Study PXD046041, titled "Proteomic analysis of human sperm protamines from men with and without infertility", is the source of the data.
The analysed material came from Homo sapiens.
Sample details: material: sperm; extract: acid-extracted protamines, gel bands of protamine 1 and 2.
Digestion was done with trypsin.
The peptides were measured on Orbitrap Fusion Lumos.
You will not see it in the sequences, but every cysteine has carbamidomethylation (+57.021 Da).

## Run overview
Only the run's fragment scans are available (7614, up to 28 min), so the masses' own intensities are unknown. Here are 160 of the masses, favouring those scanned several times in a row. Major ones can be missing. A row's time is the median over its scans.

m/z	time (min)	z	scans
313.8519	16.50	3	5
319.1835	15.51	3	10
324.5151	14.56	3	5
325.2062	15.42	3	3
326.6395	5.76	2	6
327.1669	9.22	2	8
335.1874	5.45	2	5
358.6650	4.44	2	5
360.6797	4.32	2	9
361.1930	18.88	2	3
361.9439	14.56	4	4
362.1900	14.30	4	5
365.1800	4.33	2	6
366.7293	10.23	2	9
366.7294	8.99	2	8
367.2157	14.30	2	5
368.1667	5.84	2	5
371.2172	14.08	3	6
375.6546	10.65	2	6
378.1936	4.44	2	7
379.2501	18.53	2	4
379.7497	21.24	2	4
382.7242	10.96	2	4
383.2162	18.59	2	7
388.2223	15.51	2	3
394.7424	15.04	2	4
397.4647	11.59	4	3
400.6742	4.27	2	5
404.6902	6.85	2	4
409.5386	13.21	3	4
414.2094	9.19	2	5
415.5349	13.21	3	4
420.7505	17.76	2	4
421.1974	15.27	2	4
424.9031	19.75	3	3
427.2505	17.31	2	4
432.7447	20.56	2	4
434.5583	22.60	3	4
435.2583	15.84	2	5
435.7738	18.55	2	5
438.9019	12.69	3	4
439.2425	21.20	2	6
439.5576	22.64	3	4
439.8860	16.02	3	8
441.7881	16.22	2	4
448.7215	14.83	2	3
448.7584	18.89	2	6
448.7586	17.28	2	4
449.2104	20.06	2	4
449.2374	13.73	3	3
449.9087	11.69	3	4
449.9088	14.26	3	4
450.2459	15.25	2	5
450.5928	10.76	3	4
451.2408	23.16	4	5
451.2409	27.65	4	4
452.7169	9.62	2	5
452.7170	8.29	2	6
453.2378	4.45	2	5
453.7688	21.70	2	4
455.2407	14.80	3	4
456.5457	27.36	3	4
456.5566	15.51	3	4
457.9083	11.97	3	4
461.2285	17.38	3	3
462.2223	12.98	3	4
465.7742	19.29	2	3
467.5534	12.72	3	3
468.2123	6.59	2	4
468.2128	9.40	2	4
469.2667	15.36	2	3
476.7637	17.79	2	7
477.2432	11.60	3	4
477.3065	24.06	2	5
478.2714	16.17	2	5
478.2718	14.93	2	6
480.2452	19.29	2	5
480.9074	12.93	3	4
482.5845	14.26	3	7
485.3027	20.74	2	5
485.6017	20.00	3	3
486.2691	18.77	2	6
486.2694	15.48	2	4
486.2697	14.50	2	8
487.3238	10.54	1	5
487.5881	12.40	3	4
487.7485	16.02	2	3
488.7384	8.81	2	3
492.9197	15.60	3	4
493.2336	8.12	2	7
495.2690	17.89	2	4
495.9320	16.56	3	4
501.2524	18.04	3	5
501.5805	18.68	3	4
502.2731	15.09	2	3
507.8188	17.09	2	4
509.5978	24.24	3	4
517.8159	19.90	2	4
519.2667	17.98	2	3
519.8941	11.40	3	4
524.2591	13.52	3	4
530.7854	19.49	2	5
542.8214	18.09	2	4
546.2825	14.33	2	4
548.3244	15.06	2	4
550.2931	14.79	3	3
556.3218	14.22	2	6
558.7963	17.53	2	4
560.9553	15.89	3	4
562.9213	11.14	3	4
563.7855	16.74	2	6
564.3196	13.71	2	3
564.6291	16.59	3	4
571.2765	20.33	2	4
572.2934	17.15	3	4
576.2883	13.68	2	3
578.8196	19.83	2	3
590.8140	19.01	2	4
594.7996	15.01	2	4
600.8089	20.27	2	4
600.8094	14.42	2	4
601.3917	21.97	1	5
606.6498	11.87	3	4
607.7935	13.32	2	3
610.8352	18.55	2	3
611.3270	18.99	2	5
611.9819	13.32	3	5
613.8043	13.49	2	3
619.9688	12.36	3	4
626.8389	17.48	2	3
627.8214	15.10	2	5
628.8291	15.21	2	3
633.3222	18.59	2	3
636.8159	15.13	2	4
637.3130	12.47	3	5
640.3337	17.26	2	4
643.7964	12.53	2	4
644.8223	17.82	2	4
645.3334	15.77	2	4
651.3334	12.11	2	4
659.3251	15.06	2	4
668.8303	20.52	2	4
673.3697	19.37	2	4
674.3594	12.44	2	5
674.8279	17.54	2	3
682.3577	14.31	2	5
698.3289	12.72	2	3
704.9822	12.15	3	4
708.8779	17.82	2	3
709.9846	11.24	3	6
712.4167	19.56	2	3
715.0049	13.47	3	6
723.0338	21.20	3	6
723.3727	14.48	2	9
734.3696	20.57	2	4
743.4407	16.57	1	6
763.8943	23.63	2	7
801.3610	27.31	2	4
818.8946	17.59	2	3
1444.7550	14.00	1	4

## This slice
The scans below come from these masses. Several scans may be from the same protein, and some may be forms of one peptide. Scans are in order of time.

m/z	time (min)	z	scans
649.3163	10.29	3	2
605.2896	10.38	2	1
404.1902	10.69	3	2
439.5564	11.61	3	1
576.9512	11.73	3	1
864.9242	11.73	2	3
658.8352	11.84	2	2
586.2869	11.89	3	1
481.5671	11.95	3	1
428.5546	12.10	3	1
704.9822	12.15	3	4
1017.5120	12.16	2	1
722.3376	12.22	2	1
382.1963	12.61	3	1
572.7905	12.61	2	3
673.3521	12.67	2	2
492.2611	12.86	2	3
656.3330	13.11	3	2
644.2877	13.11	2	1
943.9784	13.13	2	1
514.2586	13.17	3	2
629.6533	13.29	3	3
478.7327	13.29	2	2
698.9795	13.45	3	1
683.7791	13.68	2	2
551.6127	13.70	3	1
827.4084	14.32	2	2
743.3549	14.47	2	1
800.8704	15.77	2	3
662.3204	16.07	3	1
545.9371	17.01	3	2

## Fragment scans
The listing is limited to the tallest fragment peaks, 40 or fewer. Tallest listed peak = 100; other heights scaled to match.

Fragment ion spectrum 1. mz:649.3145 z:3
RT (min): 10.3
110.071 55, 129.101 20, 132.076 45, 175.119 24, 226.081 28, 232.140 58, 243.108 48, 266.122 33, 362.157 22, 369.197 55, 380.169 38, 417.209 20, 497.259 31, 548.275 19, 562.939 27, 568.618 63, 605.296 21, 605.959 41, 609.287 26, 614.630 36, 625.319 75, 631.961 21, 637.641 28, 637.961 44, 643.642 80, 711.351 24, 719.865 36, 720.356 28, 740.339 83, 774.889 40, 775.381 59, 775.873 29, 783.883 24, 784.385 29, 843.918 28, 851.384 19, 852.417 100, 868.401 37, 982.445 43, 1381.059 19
Shortlist:
#1 NQHQTKNLNQDQQHGR (confident, 99%)
Protein: Semenogelin-1 (SEMG1, P04279)
Explained peaks:
110.071 → imm H
175.119 → y1
226.081 → b2-NH3
232.140 → y2
243.108 → b2
362.157 → b3-H2O
369.197 → y3
380.169 → b3
417.209 → b7-H2O++
497.259 → y4
548.275 → y9++
568.618 → y14+++
605.296 → y10++
625.319 → y5
643.642 → precursor-NH3+++
711.351 → y12-NH3++
719.865 → y12++
720.356 → b6-NH3
740.339 → y6
774.889 → y13-H2O++
775.381 → y13-NH3++
783.883 → y13++
784.385 → y13++ isotope
843.918 → y14-NH3++
851.384 → y7-NH3
852.417 → y14++
868.401 → y7
982.445 → y8

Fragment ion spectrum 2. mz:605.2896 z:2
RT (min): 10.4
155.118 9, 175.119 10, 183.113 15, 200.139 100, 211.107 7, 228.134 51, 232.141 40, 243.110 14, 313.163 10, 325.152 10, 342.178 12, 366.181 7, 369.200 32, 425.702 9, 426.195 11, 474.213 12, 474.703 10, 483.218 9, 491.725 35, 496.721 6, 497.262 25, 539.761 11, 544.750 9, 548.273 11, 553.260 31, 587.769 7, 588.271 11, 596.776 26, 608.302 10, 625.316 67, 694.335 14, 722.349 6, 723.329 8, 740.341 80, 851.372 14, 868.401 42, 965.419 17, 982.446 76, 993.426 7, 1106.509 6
Relative to scan 1, this peptide measures about 736.36 Da lighter. Shared peaks include that scan's y2, y3, y4, y5, y6, y7, y8 and y9++.
Shortlist:
#1 NLNQDQQHGR (confident, 99%)
Protein: Semenogelin-1 (SEMG1, P04279)
Explained peaks:
175.119 → y1
200.139 → a2
211.107 → b2-NH3
228.134 → b2
232.141 → y2
243.110 → internal NQ
313.163 → y5++
325.152 → b3-NH3
342.178 → b3
369.200 → y3
425.702 → y7-H2O++
426.195 → y7-NH3++
483.218 → y8-NH3++
491.725 → y8++
497.262 → y4
539.761 → y9-NH3++
548.273 → y9++
596.776 → precursor-NH3++
625.316 → y5
740.341 → y6
851.372 → y7-NH3
868.401 → y7
965.419 → y8-NH3
982.446 → y8

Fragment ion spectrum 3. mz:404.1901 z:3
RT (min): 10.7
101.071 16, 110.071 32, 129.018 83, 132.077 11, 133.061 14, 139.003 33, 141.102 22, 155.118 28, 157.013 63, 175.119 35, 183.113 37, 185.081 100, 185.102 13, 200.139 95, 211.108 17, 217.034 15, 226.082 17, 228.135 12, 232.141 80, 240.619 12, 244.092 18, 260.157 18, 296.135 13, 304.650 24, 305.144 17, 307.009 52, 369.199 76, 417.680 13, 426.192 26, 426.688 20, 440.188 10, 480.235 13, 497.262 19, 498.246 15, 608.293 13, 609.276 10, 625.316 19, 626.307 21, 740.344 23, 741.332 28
Shortlist:
#1 NLNQDQQ[Deamidated]HGR (doubtful, 30%)
#2 NLNQDQ[Deamidated]QHGR (doubtful, 25%)
#3 NLN[Deamidated]QDQQHGR (doubtful, 25%)
#4 NLNQ[Deamidated]DQQHGR (doubtful, 20%)
Protein: Semenogelin-1 (SEMG1, P04279)
Explained peaks (first sequence):
101.071 → imm Q
110.071 → imm H
175.119 → y1
185.102 → y3++
200.139 → a2
211.108 → b2-NH3
228.135 → b2
232.141 → y2
244.092 → internal QD
305.144 → y5-NH3++
369.199 → y3
426.192 → y7-H2O++
426.688 → y7-NH3++
480.235 → y4-H2O
498.246 → y4
609.276 → y5-NH3
626.307 → y5
741.332 → y6

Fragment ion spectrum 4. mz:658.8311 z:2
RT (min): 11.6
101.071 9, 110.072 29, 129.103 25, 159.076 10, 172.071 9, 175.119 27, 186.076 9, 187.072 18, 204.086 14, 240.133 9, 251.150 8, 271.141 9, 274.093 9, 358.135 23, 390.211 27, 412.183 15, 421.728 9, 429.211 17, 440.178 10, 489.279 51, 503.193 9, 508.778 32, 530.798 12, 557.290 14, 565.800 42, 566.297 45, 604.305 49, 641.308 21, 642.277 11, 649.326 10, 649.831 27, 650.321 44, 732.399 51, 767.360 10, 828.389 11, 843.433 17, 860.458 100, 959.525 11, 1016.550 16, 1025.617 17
Shortlist:
#1 GENGVQKDVSQR (confident, 99%)
Protein: Semenogelin-1 (SEMG1, P04279)
Explained peaks:
101.071 → imm Q
159.076 → a2
172.071 → internal NG
175.119 → y1
187.072 → b2
271.141 → internal NGV
358.135 → b4
390.211 → y3
421.728 → y7-H2O++
440.178 → b5-NH3
489.279 → y4
508.778 → y9++
557.290 → y10-NH3++
565.800 → y10++
566.297 → y10++ isotope
604.305 → y5
649.831 → precursor-H2O++
650.321 → precursor-NH3++
732.399 → y6
828.389 → b8
843.433 → y7-NH3
860.458 → y7
959.525 → y8
1016.550 → y9

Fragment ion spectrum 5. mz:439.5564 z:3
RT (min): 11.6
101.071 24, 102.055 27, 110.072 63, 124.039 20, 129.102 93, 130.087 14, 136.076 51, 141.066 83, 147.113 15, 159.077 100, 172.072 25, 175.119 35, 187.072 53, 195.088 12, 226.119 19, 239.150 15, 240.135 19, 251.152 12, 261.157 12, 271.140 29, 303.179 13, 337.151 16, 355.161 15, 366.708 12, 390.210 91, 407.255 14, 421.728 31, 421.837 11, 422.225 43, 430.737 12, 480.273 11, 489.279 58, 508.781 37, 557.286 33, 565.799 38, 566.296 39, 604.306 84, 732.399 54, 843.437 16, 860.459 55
The same neutral mass as scan 4, in a different charge state and at about the same time. The peaks in common include that scan's y1, y3, y4, y5, y6, y7, y9++ and y10++.
Shortlist:
#1 GENGVQKDVSQR (confident, 99%)
Protein: Semenogelin-1 (SEMG1, P04279)
Explained peaks:
101.071 → imm Q
102.055 → imm E
159.077 → a2
172.072 → internal NG
175.119 → y1
187.072 → b2
271.140 → internal NGV
303.179 → y2
366.708 → y6++
390.210 → y3
421.728 → y7-H2O++
422.225 → y7-NH3++
430.737 → y7++
480.273 → y8++
489.279 → y4
508.781 → y9++
557.286 → y10-NH3++
565.799 → y10++
566.296 → y10++ isotope
604.306 → y5
732.399 → y6
843.437 → y7-NH3
860.459 → y7

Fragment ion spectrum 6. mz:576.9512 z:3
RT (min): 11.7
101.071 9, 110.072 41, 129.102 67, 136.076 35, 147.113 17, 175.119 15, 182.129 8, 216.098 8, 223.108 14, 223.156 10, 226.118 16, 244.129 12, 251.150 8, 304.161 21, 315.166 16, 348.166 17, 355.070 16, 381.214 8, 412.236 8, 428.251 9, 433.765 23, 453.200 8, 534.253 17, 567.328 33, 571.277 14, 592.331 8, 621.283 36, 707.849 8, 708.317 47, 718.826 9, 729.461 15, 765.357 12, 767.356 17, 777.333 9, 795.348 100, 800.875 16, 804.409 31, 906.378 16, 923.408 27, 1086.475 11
Shortlist:
#1 KAN[Deamidated]KISYQSSSTEER (confident, 98%)
Protein: Semenogelin-1 (SEMG1, P04279)
Explained peaks:
101.071 → imm Q
136.076 → imm Y
175.119 → y1
182.129 → b2-H2O
216.098 → internal QS
244.129 → internal N[Deamidated]K
304.161 → y2
315.166 → b3
428.251 → internal AN[Deamidated]KI
453.200 → y8-H2O++
534.253 → y4
571.277 → precursor-NH3+++
621.283 → y5
707.849 → y12++
708.317 → y6
765.357 → y13++
777.333 → y7-H2O
795.348 → y7
800.875 → y14++
906.378 → y8-NH3
923.408 → y8
1086.475 → y9

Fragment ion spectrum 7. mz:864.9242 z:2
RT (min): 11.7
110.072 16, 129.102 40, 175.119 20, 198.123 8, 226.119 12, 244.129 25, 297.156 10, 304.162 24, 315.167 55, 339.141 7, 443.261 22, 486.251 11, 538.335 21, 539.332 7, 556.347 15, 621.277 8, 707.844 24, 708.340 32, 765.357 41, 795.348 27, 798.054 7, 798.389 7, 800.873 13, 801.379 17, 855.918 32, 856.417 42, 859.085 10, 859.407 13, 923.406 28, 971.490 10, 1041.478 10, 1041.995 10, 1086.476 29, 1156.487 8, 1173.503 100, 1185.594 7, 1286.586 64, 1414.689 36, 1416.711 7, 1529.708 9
The same neutral mass as scan 6, in a different charge state and at about the same time. Shared peaks include scan 6's y1, y2, y7, y8, y9, y12++, y13++ and y14++.
Shortlist:
#1 KAN[Deamidated]KISYQSSSTEER (confident, 99%)
Protein: Semenogelin-1 (SEMG1, P04279)
Explained peaks:
175.119 → y1
244.129 → internal N[Deamidated]K
297.156 → b3-H2O
304.162 → y2
315.167 → b3
443.261 → b4
538.335 → b5-H2O
556.347 → b5
707.844 → y12++
708.340 → y12++ isotope
765.357 → y13++
795.348 → y7
800.873 → y14++
801.379 → y14++ isotope
855.918 → precursor-H2O++
856.417 → precursor-NH3++
923.406 → y8
1086.476 → y9
1173.503 → y10
1286.586 → y11
1414.689 → y12
1529.708 → y13

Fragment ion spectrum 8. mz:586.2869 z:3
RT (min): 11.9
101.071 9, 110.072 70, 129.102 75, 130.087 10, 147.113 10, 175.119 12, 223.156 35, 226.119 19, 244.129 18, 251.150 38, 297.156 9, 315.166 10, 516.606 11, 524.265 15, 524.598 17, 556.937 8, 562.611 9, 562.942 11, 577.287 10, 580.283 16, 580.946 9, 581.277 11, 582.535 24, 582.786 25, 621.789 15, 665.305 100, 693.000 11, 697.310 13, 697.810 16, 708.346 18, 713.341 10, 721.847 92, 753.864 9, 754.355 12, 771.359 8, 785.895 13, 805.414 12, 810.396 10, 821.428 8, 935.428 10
Shortlist:
#1 AN[Deamidated]KISYQSSSTEERR (fairly confident, 90%)
Protein: Semenogelin-1 (SEMG1, P04279)
Explained peaks:
101.071 → imm Q
175.119 → y1
297.156 → b3-H2O
315.166 → b3
524.265 → y13+++
524.598 → y13+++ isotope
562.611 → y14+++
562.942 → y14+++ isotope
580.283 → precursor-H2O+++
621.789 → y10++
665.305 → y11++
713.341 → y12-NH3++
721.847 → y12++
785.895 → y13++

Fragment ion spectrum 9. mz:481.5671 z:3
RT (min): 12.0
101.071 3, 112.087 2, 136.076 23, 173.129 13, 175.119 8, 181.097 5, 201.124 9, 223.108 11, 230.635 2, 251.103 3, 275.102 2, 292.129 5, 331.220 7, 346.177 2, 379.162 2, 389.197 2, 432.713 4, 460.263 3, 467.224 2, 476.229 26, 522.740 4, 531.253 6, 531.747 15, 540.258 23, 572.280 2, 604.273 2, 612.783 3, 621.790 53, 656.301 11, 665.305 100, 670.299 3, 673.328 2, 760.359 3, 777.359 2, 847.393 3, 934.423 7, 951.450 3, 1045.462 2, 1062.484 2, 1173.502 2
Relative to scan 8, the neutral mass is about 314.16 Da lighter. Recurring here: scan 8's y1, y10++ and y11++.
Shortlist:
#1 ISYQSSSTEERR (confident, 99%)
Protein: Semenogelin-1 (SEMG1, P04279) (or a close relative)
Explained peaks:
101.071 → imm Q
112.087 → imm R-NH3
136.076 → imm Y
173.129 → a2
175.119 → y1
201.124 → b2
223.108 → internal SY-CO
230.635 → y3++
251.103 → internal SY
292.129 → internal YQ
331.220 → y2
346.177 → b3-H2O
379.162 → internal SYQ
389.197 → y6++
432.713 → y7++
460.263 → y3
467.224 → y8-H2O++
476.229 → y8++
531.253 → y9-H2O++
531.747 → y9-NH3++
540.258 → y9++
572.280 → y4-NH3
612.783 → y10-H2O++
621.790 → y10++
656.301 → y11-H2O++
665.305 → y11++
673.328 → y5-NH3
760.359 → y6-NH3
847.393 → y7-NH3
934.423 → y8-NH3
951.450 → y8
1062.484 → y9-NH3

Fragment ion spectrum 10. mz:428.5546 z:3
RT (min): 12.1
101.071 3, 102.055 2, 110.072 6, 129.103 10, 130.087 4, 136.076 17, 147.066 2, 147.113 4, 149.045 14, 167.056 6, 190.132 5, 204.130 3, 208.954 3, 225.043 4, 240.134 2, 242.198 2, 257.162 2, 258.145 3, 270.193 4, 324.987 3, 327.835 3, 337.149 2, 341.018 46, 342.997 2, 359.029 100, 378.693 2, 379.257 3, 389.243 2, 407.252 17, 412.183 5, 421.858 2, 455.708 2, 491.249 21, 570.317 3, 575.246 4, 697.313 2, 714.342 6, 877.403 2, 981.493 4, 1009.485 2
Shortlist:
#1 RLHYGEN[Ammonia-loss]GVQK (leaning, 70%)
Protein: Semenogelin-1 (SEMG1, P04279), if the peptide is right
Explained peaks:
101.071 → imm Q
102.055 → imm E
110.072 → imm H
129.103 → y1-H2O
130.087 → y1-NH3
136.076 → imm Y
147.113 → y1
204.130 → b3++
242.198 → a2
257.162 → y2-H2O
258.145 → y2-NH3
270.193 → b2
378.693 → b6++
379.257 → a3
389.243 → b3-H2O
407.252 → b3
455.708 → b8++
570.317 → b4
697.313 → y7-NH3
714.342 → y7
877.403 → y8
981.493 → a9
1009.485 → b9

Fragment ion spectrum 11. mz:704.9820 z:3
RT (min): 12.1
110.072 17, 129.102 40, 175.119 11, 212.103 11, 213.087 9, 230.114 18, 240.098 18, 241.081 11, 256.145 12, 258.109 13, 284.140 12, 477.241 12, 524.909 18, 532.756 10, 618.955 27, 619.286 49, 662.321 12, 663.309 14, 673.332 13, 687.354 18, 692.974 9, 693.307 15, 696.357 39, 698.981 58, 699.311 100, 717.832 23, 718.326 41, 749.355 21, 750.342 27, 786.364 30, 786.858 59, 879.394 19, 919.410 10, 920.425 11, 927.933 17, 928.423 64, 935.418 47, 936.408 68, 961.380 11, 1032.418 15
Shortlist:
#1 QEPWHGENAKGESGQ[Deamidated]STNR (fairly confident, 85%)
#2 QEPWHGENAKGESGQSTN[Deamidated]R (doubtful, 5%)
Protein: Semenogelin-1 (SEMG1, P04279)
Explained peaks (first sequence):
110.072 → imm H
175.119 → y1
230.114 → a2
240.098 → b2-H2O
241.081 → b2-NH3
256.145 → internal PW-CO
258.109 → b2
284.140 → internal PW
477.241 → y4
532.756 → y10++
619.286 → y17+++
663.309 → y6
698.981 → precursor-H2O+++
699.311 → precursor-NH3+++
718.326 → y14++
750.342 → y7
786.858 → y15++
879.394 → y8
919.410 → y17-H2O++
928.423 → y17++
936.408 → y9
961.380 → b8-NH3
1032.418 → b9-NH3

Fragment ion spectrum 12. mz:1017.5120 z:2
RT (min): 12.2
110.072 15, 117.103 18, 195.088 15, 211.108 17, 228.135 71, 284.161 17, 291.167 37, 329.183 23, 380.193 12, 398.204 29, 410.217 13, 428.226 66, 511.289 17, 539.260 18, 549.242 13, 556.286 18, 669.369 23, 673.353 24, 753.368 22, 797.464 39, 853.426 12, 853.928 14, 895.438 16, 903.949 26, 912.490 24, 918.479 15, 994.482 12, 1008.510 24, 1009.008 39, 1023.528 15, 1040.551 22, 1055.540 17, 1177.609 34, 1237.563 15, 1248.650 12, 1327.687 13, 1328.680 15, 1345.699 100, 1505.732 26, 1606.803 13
Shortlist:
#1 VQTSLCPAHQDKLQHGSK (confident, 99%)
Protein: Semenogelin-1 (SEMG1, P04279)
Explained peaks:
110.072 → imm H
195.088 → internal HG
211.108 → b2-NH3
228.135 → b2
291.167 → y3
329.183 → b3
398.204 → b4-H2O
410.217 → y4-H2O
428.226 → y4
511.289 → b5-H2O
539.260 → y5-NH3
549.242 → internal PAHQD
556.286 → y5
669.369 → y6
673.353 → y12++
753.368 → y13++
797.464 → y7
853.426 → y15++
853.928 → y15++ isotope
895.438 → y16-NH3++
903.949 → y16++
912.490 → y8
994.482 → b9
1008.510 → precursor-H2O++
1009.008 → precursor-NH3++
1023.528 → y9-NH3
1040.551 → y9
1177.609 → y10
1237.563 → b11
1248.650 → y11
1327.687 → y12-H2O
1328.680 → y12-NH3
1345.699 → y12
1505.732 → y13
1606.803 → b14

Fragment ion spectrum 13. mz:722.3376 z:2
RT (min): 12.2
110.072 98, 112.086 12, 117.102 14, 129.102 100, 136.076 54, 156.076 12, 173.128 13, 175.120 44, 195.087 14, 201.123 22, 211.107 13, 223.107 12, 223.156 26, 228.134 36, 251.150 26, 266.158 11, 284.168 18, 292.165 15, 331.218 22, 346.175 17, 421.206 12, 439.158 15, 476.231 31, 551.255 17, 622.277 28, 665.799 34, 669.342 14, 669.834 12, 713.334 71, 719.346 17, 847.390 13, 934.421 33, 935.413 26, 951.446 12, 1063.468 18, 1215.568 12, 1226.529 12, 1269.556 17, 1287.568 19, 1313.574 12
Against scan 9, the neutral mass is about 0.98 Da heavier. The peaks in common include scan 9's b2, y1, y2, y8 and y8++. Shifted by that mass, divided by the ion's charge: that scan's y10++ to 622.277, y11++ to 665.799.
Shortlist:
#1 ISYQ[Deamidated]SSSTEERR (leaning, 80%)
Protein: Semenogelin-1 (SEMG1, P04279) (or a close relative), if the peptide is right
Explained peaks:
112.086 → imm R-NH3
136.076 → imm Y
173.128 → a2
175.120 → y1
201.123 → b2
331.218 → y2
346.175 → b3-H2O
476.231 → y8++
622.277 → y10++
665.799 → y11++
713.334 → precursor-H2O++
847.390 → y7-NH3
934.421 → y8-NH3
951.446 → y8
1063.468 → y9-NH3
1226.529 → y10-NH3
1269.556 → b11
1313.574 → y11-NH3

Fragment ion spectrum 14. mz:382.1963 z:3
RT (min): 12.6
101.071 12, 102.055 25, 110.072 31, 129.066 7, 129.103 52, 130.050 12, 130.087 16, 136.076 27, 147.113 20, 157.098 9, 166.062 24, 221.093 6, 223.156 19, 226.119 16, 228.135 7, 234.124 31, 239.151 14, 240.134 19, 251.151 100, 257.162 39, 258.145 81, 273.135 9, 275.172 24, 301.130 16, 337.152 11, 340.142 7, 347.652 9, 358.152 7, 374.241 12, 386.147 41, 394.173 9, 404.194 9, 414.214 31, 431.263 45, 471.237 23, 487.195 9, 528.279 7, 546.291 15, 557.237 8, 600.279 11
Shortlist:
#1 LHYGENGVQK (confident, 99%)
Protein: Semenogelin-1 (SEMG1, P04279)
Explained peaks:
101.071 → imm Q
102.055 → imm E
110.072 → imm H
129.103 → y1-H2O
130.087 → y1-NH3
136.076 → imm Y
147.113 → y1
157.098 → internal GV
221.093 → internal YG
223.156 → a2
228.135 → internal VQ
251.151 → b2
257.162 → y2-H2O
258.145 → y2-NH3
273.135 → internal HY-CO
275.172 → y2
301.130 → internal HY
358.152 → internal HYG
374.241 → y3
414.214 → b3
431.263 → y4
471.237 → b4
487.195 → internal HYGE
528.279 → y5-NH3
600.279 → b5

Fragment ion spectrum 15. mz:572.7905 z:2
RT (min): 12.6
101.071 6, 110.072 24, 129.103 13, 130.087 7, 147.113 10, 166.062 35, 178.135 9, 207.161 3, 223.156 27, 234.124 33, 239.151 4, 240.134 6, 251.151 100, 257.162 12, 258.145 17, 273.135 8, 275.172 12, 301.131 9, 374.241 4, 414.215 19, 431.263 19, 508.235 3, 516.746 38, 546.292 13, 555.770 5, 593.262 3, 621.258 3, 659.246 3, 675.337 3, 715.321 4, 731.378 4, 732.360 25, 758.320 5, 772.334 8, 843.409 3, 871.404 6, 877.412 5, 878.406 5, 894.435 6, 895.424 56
Same neutral mass as scan 14, at another charge and at about the same time. The peaks in common include scan 14's b2, b3, y1, y2, y3 and y4.
Shortlist:
#1 LHYGENGVQK (confident, 99%)
Protein: Semenogelin-1 (SEMG1, P04279)
Explained peaks:
101.071 → imm Q
110.072 → imm H
129.103 → y1-H2O
130.087 → y1-NH3
147.113 → y1
223.156 → a2
251.151 → b2
257.162 → y2-H2O
258.145 → y2-NH3
273.135 → internal HY-CO
275.172 → y2
301.131 → internal HY
374.241 → y3
414.215 → b3
431.263 → y4
877.412 → y8-NH3
894.435 → y8

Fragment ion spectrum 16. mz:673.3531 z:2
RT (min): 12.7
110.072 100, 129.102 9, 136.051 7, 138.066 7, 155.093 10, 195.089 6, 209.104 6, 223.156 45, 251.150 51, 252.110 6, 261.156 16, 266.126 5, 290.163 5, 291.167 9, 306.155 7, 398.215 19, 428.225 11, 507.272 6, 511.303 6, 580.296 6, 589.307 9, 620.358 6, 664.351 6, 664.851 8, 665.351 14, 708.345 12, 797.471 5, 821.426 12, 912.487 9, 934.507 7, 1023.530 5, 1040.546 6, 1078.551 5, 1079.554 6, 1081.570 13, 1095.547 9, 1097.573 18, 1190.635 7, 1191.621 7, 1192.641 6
Compared with scan 12, the neutral mass is about 688.32 Da lighter. The peaks in common include that scan's y3, y4, y8 and y9. Shifted by that mass: that scan's b9 to 306.155 (b3 here).
Shortlist:
#1 PAHQDKLQHGSK (confident, 99%)
Protein: Semenogelin-1 (SEMG1, P04279)
Explained peaks:
110.072 → imm H
129.102 → y1-H2O
291.167 → y3
306.155 → b3
428.225 → y4
580.296 → y10-H2O++
589.307 → y10++
664.351 → precursor-H2O++
664.851 → precursor-H2O++ isotope
912.487 → y8
1023.530 → y9-NH3
1040.546 → y9

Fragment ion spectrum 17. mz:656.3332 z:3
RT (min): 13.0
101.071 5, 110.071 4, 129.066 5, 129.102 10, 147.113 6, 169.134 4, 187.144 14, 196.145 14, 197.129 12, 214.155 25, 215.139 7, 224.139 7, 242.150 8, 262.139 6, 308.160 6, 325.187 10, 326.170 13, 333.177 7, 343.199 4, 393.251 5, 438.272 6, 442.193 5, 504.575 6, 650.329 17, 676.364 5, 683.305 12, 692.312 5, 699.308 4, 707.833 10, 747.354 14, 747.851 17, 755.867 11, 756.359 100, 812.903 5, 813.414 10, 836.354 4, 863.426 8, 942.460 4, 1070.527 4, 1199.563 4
Shortlist:
#1 QITIPSQEQEHSQKAN[Deamidated]K (confident, 98%)
Protein: Semenogelin-1 (SEMG1, P04279)
Explained peaks:
101.071 → a1
110.071 → imm H
129.102 → y1-H2O
147.113 → y1
187.144 → internal IT-CO
197.129 → internal IT-H2O
214.155 → a2
215.139 → internal IT
224.139 → b2-H2O
242.150 → b2
262.139 → y2
325.187 → b3-H2O
326.170 → b3-NH3
333.177 → y3
343.199 → b3
438.272 → b4-H2O
442.193 → internal PSQE
650.329 → precursor-H2O+++
676.364 → y6
707.833 → y12++
747.354 → y13-H2O++
747.851 → y13-NH3++
756.359 → y13++
812.903 → y14++
813.414 → y7
863.426 → y15++
942.460 → y8
1070.527 → y9
1199.563 → y10

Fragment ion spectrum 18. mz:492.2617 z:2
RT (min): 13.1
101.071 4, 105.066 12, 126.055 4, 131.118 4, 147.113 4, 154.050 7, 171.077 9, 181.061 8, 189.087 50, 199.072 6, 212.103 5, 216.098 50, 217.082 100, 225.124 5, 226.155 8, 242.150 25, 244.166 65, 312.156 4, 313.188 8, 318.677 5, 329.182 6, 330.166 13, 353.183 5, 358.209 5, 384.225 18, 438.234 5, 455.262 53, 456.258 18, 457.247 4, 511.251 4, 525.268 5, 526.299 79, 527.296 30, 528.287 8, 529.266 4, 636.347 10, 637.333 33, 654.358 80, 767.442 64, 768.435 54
Shortlist:
#1 SQ[Deamidated]IQAPNPK (confident, 98%)
Protein: Semenogelin-1 (SEMG1, P04279)
Explained peaks:
101.071 → imm Q
147.113 → y1
189.087 → a2
199.072 → b2-H2O
212.103 → internal PN
217.082 → b2
226.155 → y2-H2O
242.150 → internal IQ
244.166 → y2
312.156 → b3-H2O
313.188 → internal IQA
330.166 → b3
358.209 → y3
384.225 → y7++
438.234 → y4-NH3
455.262 → y4
511.251 → b5-H2O
526.299 → y5
529.266 → b5
637.333 → y6-NH3
654.358 → y6
767.442 → y7

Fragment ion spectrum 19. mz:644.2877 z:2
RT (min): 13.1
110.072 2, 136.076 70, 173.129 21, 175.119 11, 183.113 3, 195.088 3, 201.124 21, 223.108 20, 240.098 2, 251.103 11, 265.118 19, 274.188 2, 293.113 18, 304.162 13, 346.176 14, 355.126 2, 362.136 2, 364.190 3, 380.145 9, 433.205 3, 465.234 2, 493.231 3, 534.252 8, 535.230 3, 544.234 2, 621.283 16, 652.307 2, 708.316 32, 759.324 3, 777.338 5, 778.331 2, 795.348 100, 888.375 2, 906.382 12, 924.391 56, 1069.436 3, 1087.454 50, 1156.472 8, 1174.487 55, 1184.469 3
Compared with scan 6, the neutral mass is about 441.27 Da lighter. The peaks in common include scan 6's y1, y2, y4, y5, y6 and y7.
Shortlist:
#1 ISYQ[Deamidated]SSSTEER (confident, 99%)
Protein: Semenogelin-1 (SEMG1, P04279) (or a close relative)
Explained peaks:
136.076 → imm Y
173.129 → a2
175.119 → y1
183.113 → b2-H2O
201.124 → b2
223.108 → internal SY-CO
251.103 → internal SY
265.118 → internal YQ[Deamidated]-CO
293.113 → internal YQ[Deamidated]
304.162 → y2
346.176 → b3-H2O
362.136 → internal SYQ[Deamidated]-H2O
364.190 → b3
380.145 → internal SYQ[Deamidated]
433.205 → y3
465.234 → a4
493.231 → b4
534.252 → y4
535.230 → y9-H2O++
544.234 → y9++
621.283 → y5
708.316 → y6
777.338 → y7-H2O
795.348 → y7
906.382 → y8-H2O
924.391 → y8
1069.436 → y9-H2O
1087.454 → y9
1156.472 → y10-H2O
1174.487 → y10

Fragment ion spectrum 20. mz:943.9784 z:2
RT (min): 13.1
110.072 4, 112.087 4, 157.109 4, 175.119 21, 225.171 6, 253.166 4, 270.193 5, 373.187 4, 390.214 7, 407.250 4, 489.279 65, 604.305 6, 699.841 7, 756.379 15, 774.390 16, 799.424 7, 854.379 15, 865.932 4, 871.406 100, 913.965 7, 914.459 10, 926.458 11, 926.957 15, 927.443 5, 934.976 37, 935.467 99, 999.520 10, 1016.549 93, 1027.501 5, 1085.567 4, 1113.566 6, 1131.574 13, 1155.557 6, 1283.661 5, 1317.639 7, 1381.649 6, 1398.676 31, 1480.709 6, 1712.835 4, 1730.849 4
Compared with scan 4, this peptide measures about 570.29 Da heavier. Shared peaks include scan 4's y1, y3, y4, y5 and y9. Shifted by that mass: that scan's b8 to 1398.676 (b12 here).
Shortlist:
#1 RLHYGEN[Deamidated]GVQKDVSQR (confident, 99%)
Protein: Semenogelin-1 (SEMG1, P04279)
Explained peaks:
110.072 → imm H
112.087 → imm R-NH3
157.109 → y1-H2O
175.119 → y1
253.166 → b2-NH3
270.193 → b2
373.187 → y3-NH3
390.214 → y3
407.250 → b3
489.279 → y4
604.305 → y5
699.841 → b12++
756.379 → b6
854.379 → b7-NH3
865.932 → y15++
871.406 → b7
934.976 → precursor-H2O++
935.467 → precursor-NH3++
999.520 → y9-NH3
1016.549 → y9
1027.501 → b9
1113.566 → y10-H2O
1131.574 → y10
1155.557 → b10
1283.661 → b11
1317.639 → y12
1381.649 → b12-NH3
1398.676 → b12
1480.709 → y13
1712.835 → b15
1730.849 → y15

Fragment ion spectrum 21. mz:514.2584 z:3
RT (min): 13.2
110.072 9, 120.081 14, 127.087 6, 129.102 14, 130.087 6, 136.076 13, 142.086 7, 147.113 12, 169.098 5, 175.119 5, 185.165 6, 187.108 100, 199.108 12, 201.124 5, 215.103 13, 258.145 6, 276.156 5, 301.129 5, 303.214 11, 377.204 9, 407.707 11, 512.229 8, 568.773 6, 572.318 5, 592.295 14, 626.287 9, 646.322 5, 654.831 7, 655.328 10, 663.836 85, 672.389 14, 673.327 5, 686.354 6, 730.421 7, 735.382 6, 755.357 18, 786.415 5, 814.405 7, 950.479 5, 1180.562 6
Shortlist:
#1 DVSQRSIYSQTEK (confident, 99%)
Protein: Semenogelin-1 (SEMG1, P04279)
Explained peaks:
129.102 → y1-H2O
130.087 → y1-NH3
136.076 → imm Y
147.113 → y1
187.108 → a2
201.124 → internal SI
215.103 → b2
258.145 → y2-H2O
276.156 → y2
377.204 → y3
592.295 → y5
654.831 → y11-H2O++
655.328 → y11-H2O++ isotope
663.836 → y11++
673.327 → b6
755.357 → y6
786.415 → b7

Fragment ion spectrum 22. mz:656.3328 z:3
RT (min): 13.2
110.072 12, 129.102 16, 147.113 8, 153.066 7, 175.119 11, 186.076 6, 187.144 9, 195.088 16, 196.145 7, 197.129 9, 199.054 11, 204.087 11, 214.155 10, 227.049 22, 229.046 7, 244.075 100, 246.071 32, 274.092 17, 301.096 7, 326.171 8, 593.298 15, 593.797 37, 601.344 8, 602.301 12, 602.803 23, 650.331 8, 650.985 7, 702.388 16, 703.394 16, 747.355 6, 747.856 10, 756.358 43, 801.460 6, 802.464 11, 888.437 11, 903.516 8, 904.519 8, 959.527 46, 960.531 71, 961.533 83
Shortlist:
#1 QITIPSQEQ[Deamidated]EHSQKANK (doubtful, 15%)
#2 QITIPSQ[Deamidated]EQEHSQKANK (doubtful, 15%)
#3 QITIPSQEQEHSQKAN[Deamidated]K (doubtful, 15%)
#4 QITIPSQEQEHSQ[Deamidated]KANK (doubtful, 10%)
Protein: Semenogelin-1 (SEMG1, P04279), if the peptide is right
Explained peaks (first sequence):
110.072 → imm H
129.102 → y1-H2O
147.113 → y1
214.155 → a2
326.171 → b3-NH3
650.331 → precursor-H2O+++
747.355 → y13-H2O++
747.856 → y13-NH3++
756.358 → y13++

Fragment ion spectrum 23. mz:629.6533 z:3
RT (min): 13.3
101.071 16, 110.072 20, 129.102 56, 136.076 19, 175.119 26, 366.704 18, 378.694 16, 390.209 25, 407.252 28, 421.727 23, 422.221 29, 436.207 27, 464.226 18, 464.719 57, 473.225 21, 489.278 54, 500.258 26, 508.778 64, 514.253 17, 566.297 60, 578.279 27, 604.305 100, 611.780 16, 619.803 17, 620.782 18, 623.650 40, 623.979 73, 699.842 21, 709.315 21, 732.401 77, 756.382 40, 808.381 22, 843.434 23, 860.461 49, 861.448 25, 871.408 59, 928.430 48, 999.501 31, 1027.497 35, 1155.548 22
Same neutral mass as scan 20, at another charge and at about the same time. The peaks in common include scan 20's b7, b9, b10, b12++, y1, y3, y4 and y5.
Shortlist:
#1 RLHYGEN[Deamidated]GVQKDVSQR (confident, 99%)
Protein: Semenogelin-1 (SEMG1, P04279)
Explained peaks:
101.071 → imm Q
110.072 → imm H
136.076 → imm Y
175.119 → y1
366.704 → y6++
378.694 → b6++
390.209 → y3
407.252 → b3
421.727 → y7-H2O++
422.221 → y7-NH3++
436.207 → b7++
464.719 → b8++
489.278 → y4
508.778 → y9++
514.253 → b9++
566.297 → y10++
578.279 → b10++
604.305 → y5
623.650 → precursor-H2O+++
623.979 → precursor-NH3+++
699.842 → b12++
732.401 → y6
756.382 → b6
843.434 → y7-NH3
860.461 → y7
871.408 → b7
928.430 → b8
999.501 → a9
1027.497 → b9
1155.548 → b10

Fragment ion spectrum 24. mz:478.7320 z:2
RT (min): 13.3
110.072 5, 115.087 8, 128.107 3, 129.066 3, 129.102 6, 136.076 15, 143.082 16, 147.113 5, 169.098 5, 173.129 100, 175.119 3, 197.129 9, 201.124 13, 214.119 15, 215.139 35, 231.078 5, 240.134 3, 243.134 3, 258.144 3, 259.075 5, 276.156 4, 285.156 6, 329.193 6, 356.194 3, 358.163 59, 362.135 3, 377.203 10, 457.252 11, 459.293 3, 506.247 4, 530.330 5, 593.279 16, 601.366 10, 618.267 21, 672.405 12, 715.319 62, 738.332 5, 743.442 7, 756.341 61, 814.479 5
Against scan 21, this peptide measures about 584.30 Da lighter. Shared peaks include that scan's y1, y2 and y3.
Shortlist:
#1 SIYSQ[Deamidated]TEK (confident, 99%)
Protein: Semenogelin-1 (SEMG1, P04279)
Explained peaks:
129.102 → y1-H2O
136.076 → imm Y
147.113 → y1
173.129 → a2
201.124 → b2
258.144 → y2-H2O
276.156 → y2
377.203 → y3
506.247 → y4
593.279 → y5
738.332 → y6-H2O
756.341 → y6

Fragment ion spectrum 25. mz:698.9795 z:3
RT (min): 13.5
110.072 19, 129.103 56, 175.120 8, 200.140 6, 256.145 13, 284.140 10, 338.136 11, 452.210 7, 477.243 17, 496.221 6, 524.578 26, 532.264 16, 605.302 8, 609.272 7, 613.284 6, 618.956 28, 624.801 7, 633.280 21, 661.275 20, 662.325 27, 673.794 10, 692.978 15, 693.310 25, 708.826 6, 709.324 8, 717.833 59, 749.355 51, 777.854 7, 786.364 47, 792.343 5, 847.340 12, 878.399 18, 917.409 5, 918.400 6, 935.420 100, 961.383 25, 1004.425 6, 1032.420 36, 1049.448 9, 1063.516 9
Shortlist:
#1 [Gln->pyro-Glu]-QEPWHGENAKGESGQSTNR (confident, 99%)
Protein: Semenogelin-1 (SEMG1, P04279)
Explained peaks:
110.072 → imm H
175.120 → y1
200.140 → internal AK
256.145 → internal PW-CO
284.140 → internal PW
338.136 → b3
477.243 → y4
532.264 → y10++
605.302 → y5
609.272 → b11++
618.956 → y17+++
624.801 → y12++
633.280 → a5
661.275 → b5
662.325 → y6
673.794 → b12++
692.978 → precursor-H2O+++
693.310 → precursor-NH3+++
708.826 → y14-H2O++
709.324 → y14-NH3++
717.833 → y14++
749.355 → y7
777.854 → y15-NH3++
786.364 → y15++
847.340 → b7
878.399 → y8
917.409 → y9-H2O
918.400 → y9-NH3
935.420 → y9
961.383 → b8
1004.425 → a9
1032.420 → b9
1063.516 → y10

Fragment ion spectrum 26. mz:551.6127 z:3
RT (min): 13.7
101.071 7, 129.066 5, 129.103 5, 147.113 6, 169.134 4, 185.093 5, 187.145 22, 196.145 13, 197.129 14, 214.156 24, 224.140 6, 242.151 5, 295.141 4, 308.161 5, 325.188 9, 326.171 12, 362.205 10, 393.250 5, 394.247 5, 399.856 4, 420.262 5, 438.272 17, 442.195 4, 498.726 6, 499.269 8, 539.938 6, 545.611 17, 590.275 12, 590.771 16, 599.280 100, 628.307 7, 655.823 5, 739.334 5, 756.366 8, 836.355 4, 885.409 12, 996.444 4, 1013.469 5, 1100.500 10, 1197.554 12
Relative to scan 17, the neutral mass is about 314.16 Da lighter. Shared peaks include that scan's b2 and y1. Moved by the same mass, divided by the ion's charge: that scan's y6 to 362.205 (y3 here), y8 to 628.307 (y5 here), y9 to 756.366 (y6 here), y10 to 885.409 (y7 here), y13++ to 599.280 (y10++ here).
Shortlist:
#1 QITIPSQEQEHSQK (confident, 99%)
Protein: Semenogelin-1 (SEMG1, P04279)
Explained peaks:
101.071 → a1
129.103 → y1-H2O
147.113 → y1
185.093 → internal PS
214.156 → a2
224.140 → b2-H2O
242.151 → b2
325.188 → b3-H2O
326.171 → b3-NH3
362.205 → y3
438.272 → b4-H2O
442.195 → internal PSQE
498.726 → y8-NH3++
499.269 → y4
545.611 → precursor-H2O+++
590.275 → y10-H2O++
590.771 → y10-NH3++
599.280 → y10++
628.307 → y5
655.823 → y11++
739.334 → y6-NH3
756.366 → y6
885.409 → y7
996.444 → y8-NH3
1013.469 → y8
1100.500 → y9
1197.554 → y10

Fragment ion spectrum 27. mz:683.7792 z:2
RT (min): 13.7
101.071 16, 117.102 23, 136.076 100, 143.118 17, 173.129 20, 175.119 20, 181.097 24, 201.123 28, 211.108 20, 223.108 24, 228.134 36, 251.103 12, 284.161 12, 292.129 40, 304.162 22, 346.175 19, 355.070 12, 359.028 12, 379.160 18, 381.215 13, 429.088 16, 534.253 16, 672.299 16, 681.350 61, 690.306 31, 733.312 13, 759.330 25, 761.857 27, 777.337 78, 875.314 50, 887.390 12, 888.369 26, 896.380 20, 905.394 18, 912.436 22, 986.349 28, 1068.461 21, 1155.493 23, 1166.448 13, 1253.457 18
Against scan 9, the neutral mass is about 76.14 Da lighter. Shared peaks include scan 9's b2 and y1. Shifted by that mass: scan 9's y8 to 875.314 (y7 here).
Shortlist:
#1 ISYQSSS[Phospho]TEER (leaning, 65%)
#2 ISYQSS[Phospho]STEER (doubtful, 30%)
Protein: Semenogelin-1 (SEMG1, P04279) (or a close relative)
Explained peaks (first sequence):
101.071 → imm Q
136.076 → imm Y
173.129 → a2
175.119 → y1
201.123 → b2
223.108 → internal SY-CO
251.103 → internal SY
292.129 → internal YQ
304.162 → y2
346.175 → b3-H2O
379.160 → internal SYQ
534.253 → y4
690.306 → y6-H3PO4
777.337 → y7-H3PO4
875.314 → y7
905.394 → y8-H3PO4
986.349 → y8-NH3
1068.461 → y9-H3PO4
1155.493 → y10-H3PO4
1253.457 → y10

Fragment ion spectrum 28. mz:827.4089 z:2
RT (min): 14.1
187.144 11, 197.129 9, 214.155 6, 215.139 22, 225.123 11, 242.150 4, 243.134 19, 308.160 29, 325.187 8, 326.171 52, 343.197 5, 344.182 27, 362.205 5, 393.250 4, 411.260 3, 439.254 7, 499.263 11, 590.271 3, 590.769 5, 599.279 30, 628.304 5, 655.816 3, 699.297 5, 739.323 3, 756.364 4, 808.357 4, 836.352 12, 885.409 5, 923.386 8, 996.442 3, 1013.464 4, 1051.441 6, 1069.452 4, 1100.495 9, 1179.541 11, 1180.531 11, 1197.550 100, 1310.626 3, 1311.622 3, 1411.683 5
Compared with scan 26, this peptide measures about 0.99 Da heavier. Shared peaks include that scan's y5, y6, y7, y8, y9, y10, y10++ and y11++. Moved by the same mass: scan 26's b2 to 243.134.
Shortlist:
#1 Q[Deamidated]ITIPSQEQEHSQK (confident, 98%)
Protein: Semenogelin-1 (SEMG1, P04279)
Explained peaks:
215.139 → a2
225.123 → b2-H2O
243.134 → b2
326.171 → b3-H2O
344.182 → b3
362.205 → y3
439.254 → b4-H2O
499.263 → y4
590.271 → y10-H2O++
590.769 → y10-NH3++
599.279 → y10++
628.304 → y5
655.816 → y11++
699.297 → internal PSQEQE
756.364 → y6
885.409 → y7
996.442 → y8-NH3
1013.464 → y8
1100.495 → y9
1179.541 → y10-H2O
1180.531 → y10-NH3
1197.550 → y10
1310.626 → y11
1311.622 → y11 isotope
1411.683 → y12

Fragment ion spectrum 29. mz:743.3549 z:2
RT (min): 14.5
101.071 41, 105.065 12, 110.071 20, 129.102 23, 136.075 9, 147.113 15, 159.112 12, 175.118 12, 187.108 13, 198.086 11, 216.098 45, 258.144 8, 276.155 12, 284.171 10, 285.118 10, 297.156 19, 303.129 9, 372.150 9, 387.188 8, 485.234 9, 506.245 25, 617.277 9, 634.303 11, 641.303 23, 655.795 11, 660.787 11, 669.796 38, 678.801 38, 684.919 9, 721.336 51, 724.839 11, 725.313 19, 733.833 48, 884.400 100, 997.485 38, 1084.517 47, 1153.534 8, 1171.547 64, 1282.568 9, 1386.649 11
Shortlist:
#1 VSQSSIYSQTEEK (confident, 99%)
Protein: Semenogelin-1 (SEMG1, P04279)
Explained peaks:
101.071 → imm Q
129.102 → y1-H2O
136.075 → imm Y
147.113 → y1
159.112 → a2
187.108 → b2
198.086 → internal SQ-H2O
216.098 → internal SQ
258.144 → y2-H2O
276.155 → y2
285.118 → internal SQS-H2O
297.156 → b3-H2O
303.129 → internal SQS
387.188 → y3-H2O
506.245 → y4
617.277 → y5-NH3
634.303 → y5
641.303 → y11-H2O++
721.336 → y6
884.400 → y7
997.485 → y8
1084.517 → y9
1153.534 → y10-H2O
1171.547 → y10
1386.649 → y12

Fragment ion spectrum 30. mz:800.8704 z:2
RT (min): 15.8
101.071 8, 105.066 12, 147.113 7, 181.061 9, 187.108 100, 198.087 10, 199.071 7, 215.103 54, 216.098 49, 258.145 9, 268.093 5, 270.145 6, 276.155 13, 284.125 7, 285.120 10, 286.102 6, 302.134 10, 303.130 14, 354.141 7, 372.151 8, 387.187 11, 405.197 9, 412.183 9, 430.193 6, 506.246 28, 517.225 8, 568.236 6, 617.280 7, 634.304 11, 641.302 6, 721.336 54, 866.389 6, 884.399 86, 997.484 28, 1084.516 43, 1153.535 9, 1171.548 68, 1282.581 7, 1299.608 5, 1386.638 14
Relative to scan 29, the neutral mass is about 115.03 Da heavier. Recurring here: scan 29's y4, y5, y6, y7, y8, y9, y10 and y12. Moved by the same mass: scan 29's b2 to 302.134 (b3 here).
Shortlist:
#1 DVSQSSIYSQTEEK (confident, 99%)
Protein: Semenogelin-1 (SEMG1, P04279)
Explained peaks:
101.071 → imm Q
147.113 → y1
187.108 → a2
198.087 → internal SQ-H2O
215.103 → b2
216.098 → internal SQ
258.145 → y2-H2O
276.155 → y2
284.125 → b3-H2O
285.120 → internal SQS-H2O
302.134 → b3
303.130 → internal SQS
387.187 → y3-H2O
405.197 → y3
412.183 → b4-H2O
430.193 → b4
506.246 → y4
517.225 → b5
617.280 → y5-NH3
634.304 → y5
641.302 → y11-H2O++
721.336 → y6
866.389 → y7-H2O
884.399 → y7
997.484 → y8
1084.516 → y9
1153.535 → y10-H2O
1171.548 → y10
1282.581 → y11-NH3
1299.608 → y11
1386.638 → y12

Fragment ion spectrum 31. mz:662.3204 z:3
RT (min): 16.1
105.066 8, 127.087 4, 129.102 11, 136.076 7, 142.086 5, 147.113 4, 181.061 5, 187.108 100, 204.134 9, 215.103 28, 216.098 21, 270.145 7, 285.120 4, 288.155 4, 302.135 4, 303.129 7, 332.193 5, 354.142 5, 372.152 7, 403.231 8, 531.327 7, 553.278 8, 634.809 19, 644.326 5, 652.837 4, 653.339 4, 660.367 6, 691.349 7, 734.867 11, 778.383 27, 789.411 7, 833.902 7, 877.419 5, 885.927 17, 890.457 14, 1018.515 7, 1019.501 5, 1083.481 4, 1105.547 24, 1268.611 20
Against scan 30, the neutral mass is about 384.21 Da heavier. The peaks in common include scan 30's b2, b3 and y1. Shifted by that mass: scan 30's y2 to 660.367 (y6 here), y3 to 789.411 (y7 here), y4 to 890.457 (y8 here), y5 to 1018.515 (y9 here), y6 to 1105.547 (y10 here).
Shortlist:
#1 DVSQSSIYSQTEEKAQGK (confident, 99%)
Protein: Semenogelin-1 (SEMG1, P04279)
Explained peaks:
129.102 → y1-H2O
136.076 → imm Y
147.113 → y1
187.108 → a2
204.134 → y2
215.103 → b2
216.098 → internal SQ
270.145 → internal SSI-H2O
285.120 → internal SQS-H2O
288.155 → internal SSI
302.135 → b3
303.129 → internal SQS
332.193 → y3
403.231 → y4
531.327 → y5
553.278 → y10++
634.809 → y11++
660.367 → y6
691.349 → y12++
734.867 → y13++
778.383 → y14++
789.411 → y7
833.902 → y15-NH3++
877.419 → y16-NH3++
885.927 → y16++
890.457 → y8
1018.515 → y9
1105.547 → y10
1268.611 → y11

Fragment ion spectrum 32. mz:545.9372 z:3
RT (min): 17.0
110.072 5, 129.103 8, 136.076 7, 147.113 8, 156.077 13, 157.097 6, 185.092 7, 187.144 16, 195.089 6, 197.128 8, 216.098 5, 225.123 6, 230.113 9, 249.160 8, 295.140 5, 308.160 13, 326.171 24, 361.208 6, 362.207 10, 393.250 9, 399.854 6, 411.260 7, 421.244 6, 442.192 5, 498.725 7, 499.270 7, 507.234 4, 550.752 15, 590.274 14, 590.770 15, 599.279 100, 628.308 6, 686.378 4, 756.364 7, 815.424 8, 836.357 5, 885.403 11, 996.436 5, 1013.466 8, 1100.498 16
Against scan 26, the neutral mass is about 17.03 Da lighter. Recurring here: that scan's y1, y3, y5, y6, y7, y8, y9 and y10++. Shifted by that mass: scan 26's b2 to 225.123.
Shortlist:
#1 [Gln->pyro-Glu]-QITIPSQEQEHSQK (confident, 99%)
Protein: Semenogelin-1 (SEMG1, P04279)
Explained peaks:
110.072 → imm H
129.103 → y1-H2O
147.113 → y1
157.097 → internal PS-CO
185.092 → internal PS
197.128 → a2
216.098 → internal SQ
225.123 → b2
308.160 → b3-H2O
326.171 → b3
362.207 → y3
421.244 → b4-H2O
442.192 → internal PSQE
498.725 → y8-NH3++
507.234 → y8++
550.752 → y9++
590.274 → y10-H2O++
590.770 → y10-NH3++
599.279 → y10++
628.308 → y5
756.364 → y6
885.403 → y7
996.436 → y8-NH3
1013.466 → y8
1100.498 → y9

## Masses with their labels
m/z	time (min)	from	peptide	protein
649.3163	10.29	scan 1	NQHQTKNLNQDQQHGR	SEMG1
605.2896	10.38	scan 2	NLNQDQQHGR	SEMG1
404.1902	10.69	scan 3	NLNQDQQ[Deamidated]HGR (site uncertain)	SEMG1
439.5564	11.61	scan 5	GENGVQKDVSQR	SEMG1
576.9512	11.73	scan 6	KAN[Deamidated]KISYQSSSTEER	SEMG1
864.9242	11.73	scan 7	KAN[Deamidated]KISYQSSSTEER	SEMG1
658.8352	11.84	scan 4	GENGVQKDVSQR	SEMG1
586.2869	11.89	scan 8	AN[Deamidated]KISYQSSSTEERR	SEMG1
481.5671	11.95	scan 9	ISYQSSSTEERR	SEMG1 (or a close relative)
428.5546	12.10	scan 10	RLHYGEN[Ammonia-loss]GVQK (uncertain)	SEMG1, if the peptide is right
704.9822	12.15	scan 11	QEPWHGENAKGESGQ[Deamidated]STNR (site uncertain)	SEMG1
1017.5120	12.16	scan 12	VQTSLCPAHQDKLQHGSK	SEMG1
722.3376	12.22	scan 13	ISYQ[Deamidated]SSSTEERR (uncertain)	SEMG1 (or a close relative), if the peptide is right
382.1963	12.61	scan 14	LHYGENGVQK	SEMG1
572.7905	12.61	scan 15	LHYGENGVQK	SEMG1
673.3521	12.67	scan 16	PAHQDKLQHGSK	SEMG1
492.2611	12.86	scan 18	SQ[Deamidated]IQAPNPK	SEMG1
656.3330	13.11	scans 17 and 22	QITIPSQEQEHSQKAN[Deamidated]K	SEMG1
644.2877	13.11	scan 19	ISYQ[Deamidated]SSSTEER	SEMG1 (or a close relative)
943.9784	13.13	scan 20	RLHYGEN[Deamidated]GVQKDVSQR	SEMG1
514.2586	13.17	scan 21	DVSQRSIYSQTEK	SEMG1
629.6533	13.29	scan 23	RLHYGEN[Deamidated]GVQKDVSQR	SEMG1
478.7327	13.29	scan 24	SIYSQ[Deamidated]TEK	SEMG1
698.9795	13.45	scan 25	[Gln->pyro-Glu]-QEPWHGENAKGESGQSTNR	SEMG1
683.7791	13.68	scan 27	ISYQSSS[Phospho]TEER (site uncertain)	SEMG1 (or a close relative)
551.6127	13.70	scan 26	QITIPSQEQEHSQK	SEMG1
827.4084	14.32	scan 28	Q[Deamidated]ITIPSQEQEHSQK	SEMG1
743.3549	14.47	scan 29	VSQSSIYSQTEEK	SEMG1
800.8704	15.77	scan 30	DVSQSSIYSQTEEK	SEMG1
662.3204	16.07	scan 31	DVSQSSIYSQTEEKAQGK	SEMG1
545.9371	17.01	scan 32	[Gln->pyro-Glu]-QITIPSQEQEHSQK	SEMG1

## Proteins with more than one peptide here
- Scans 1, 2, 3, 4, 5, 6, 7, 8, 9, 11, 12, 14, 15, 16, 17, 18, 19, 20, 21, 23, 24, 25, 26, 27, 28, 29, 30, 31 and 32: 20 peptides of Semenogelin-1 (SEMG1, P04279). These scans cover residues 234-251, 266-325, 329-345, 357-380 and 386-413 of its 462 residues. 2 of the peptides could also come from a close relative. Scans 10, 13 and 22 may belong here too.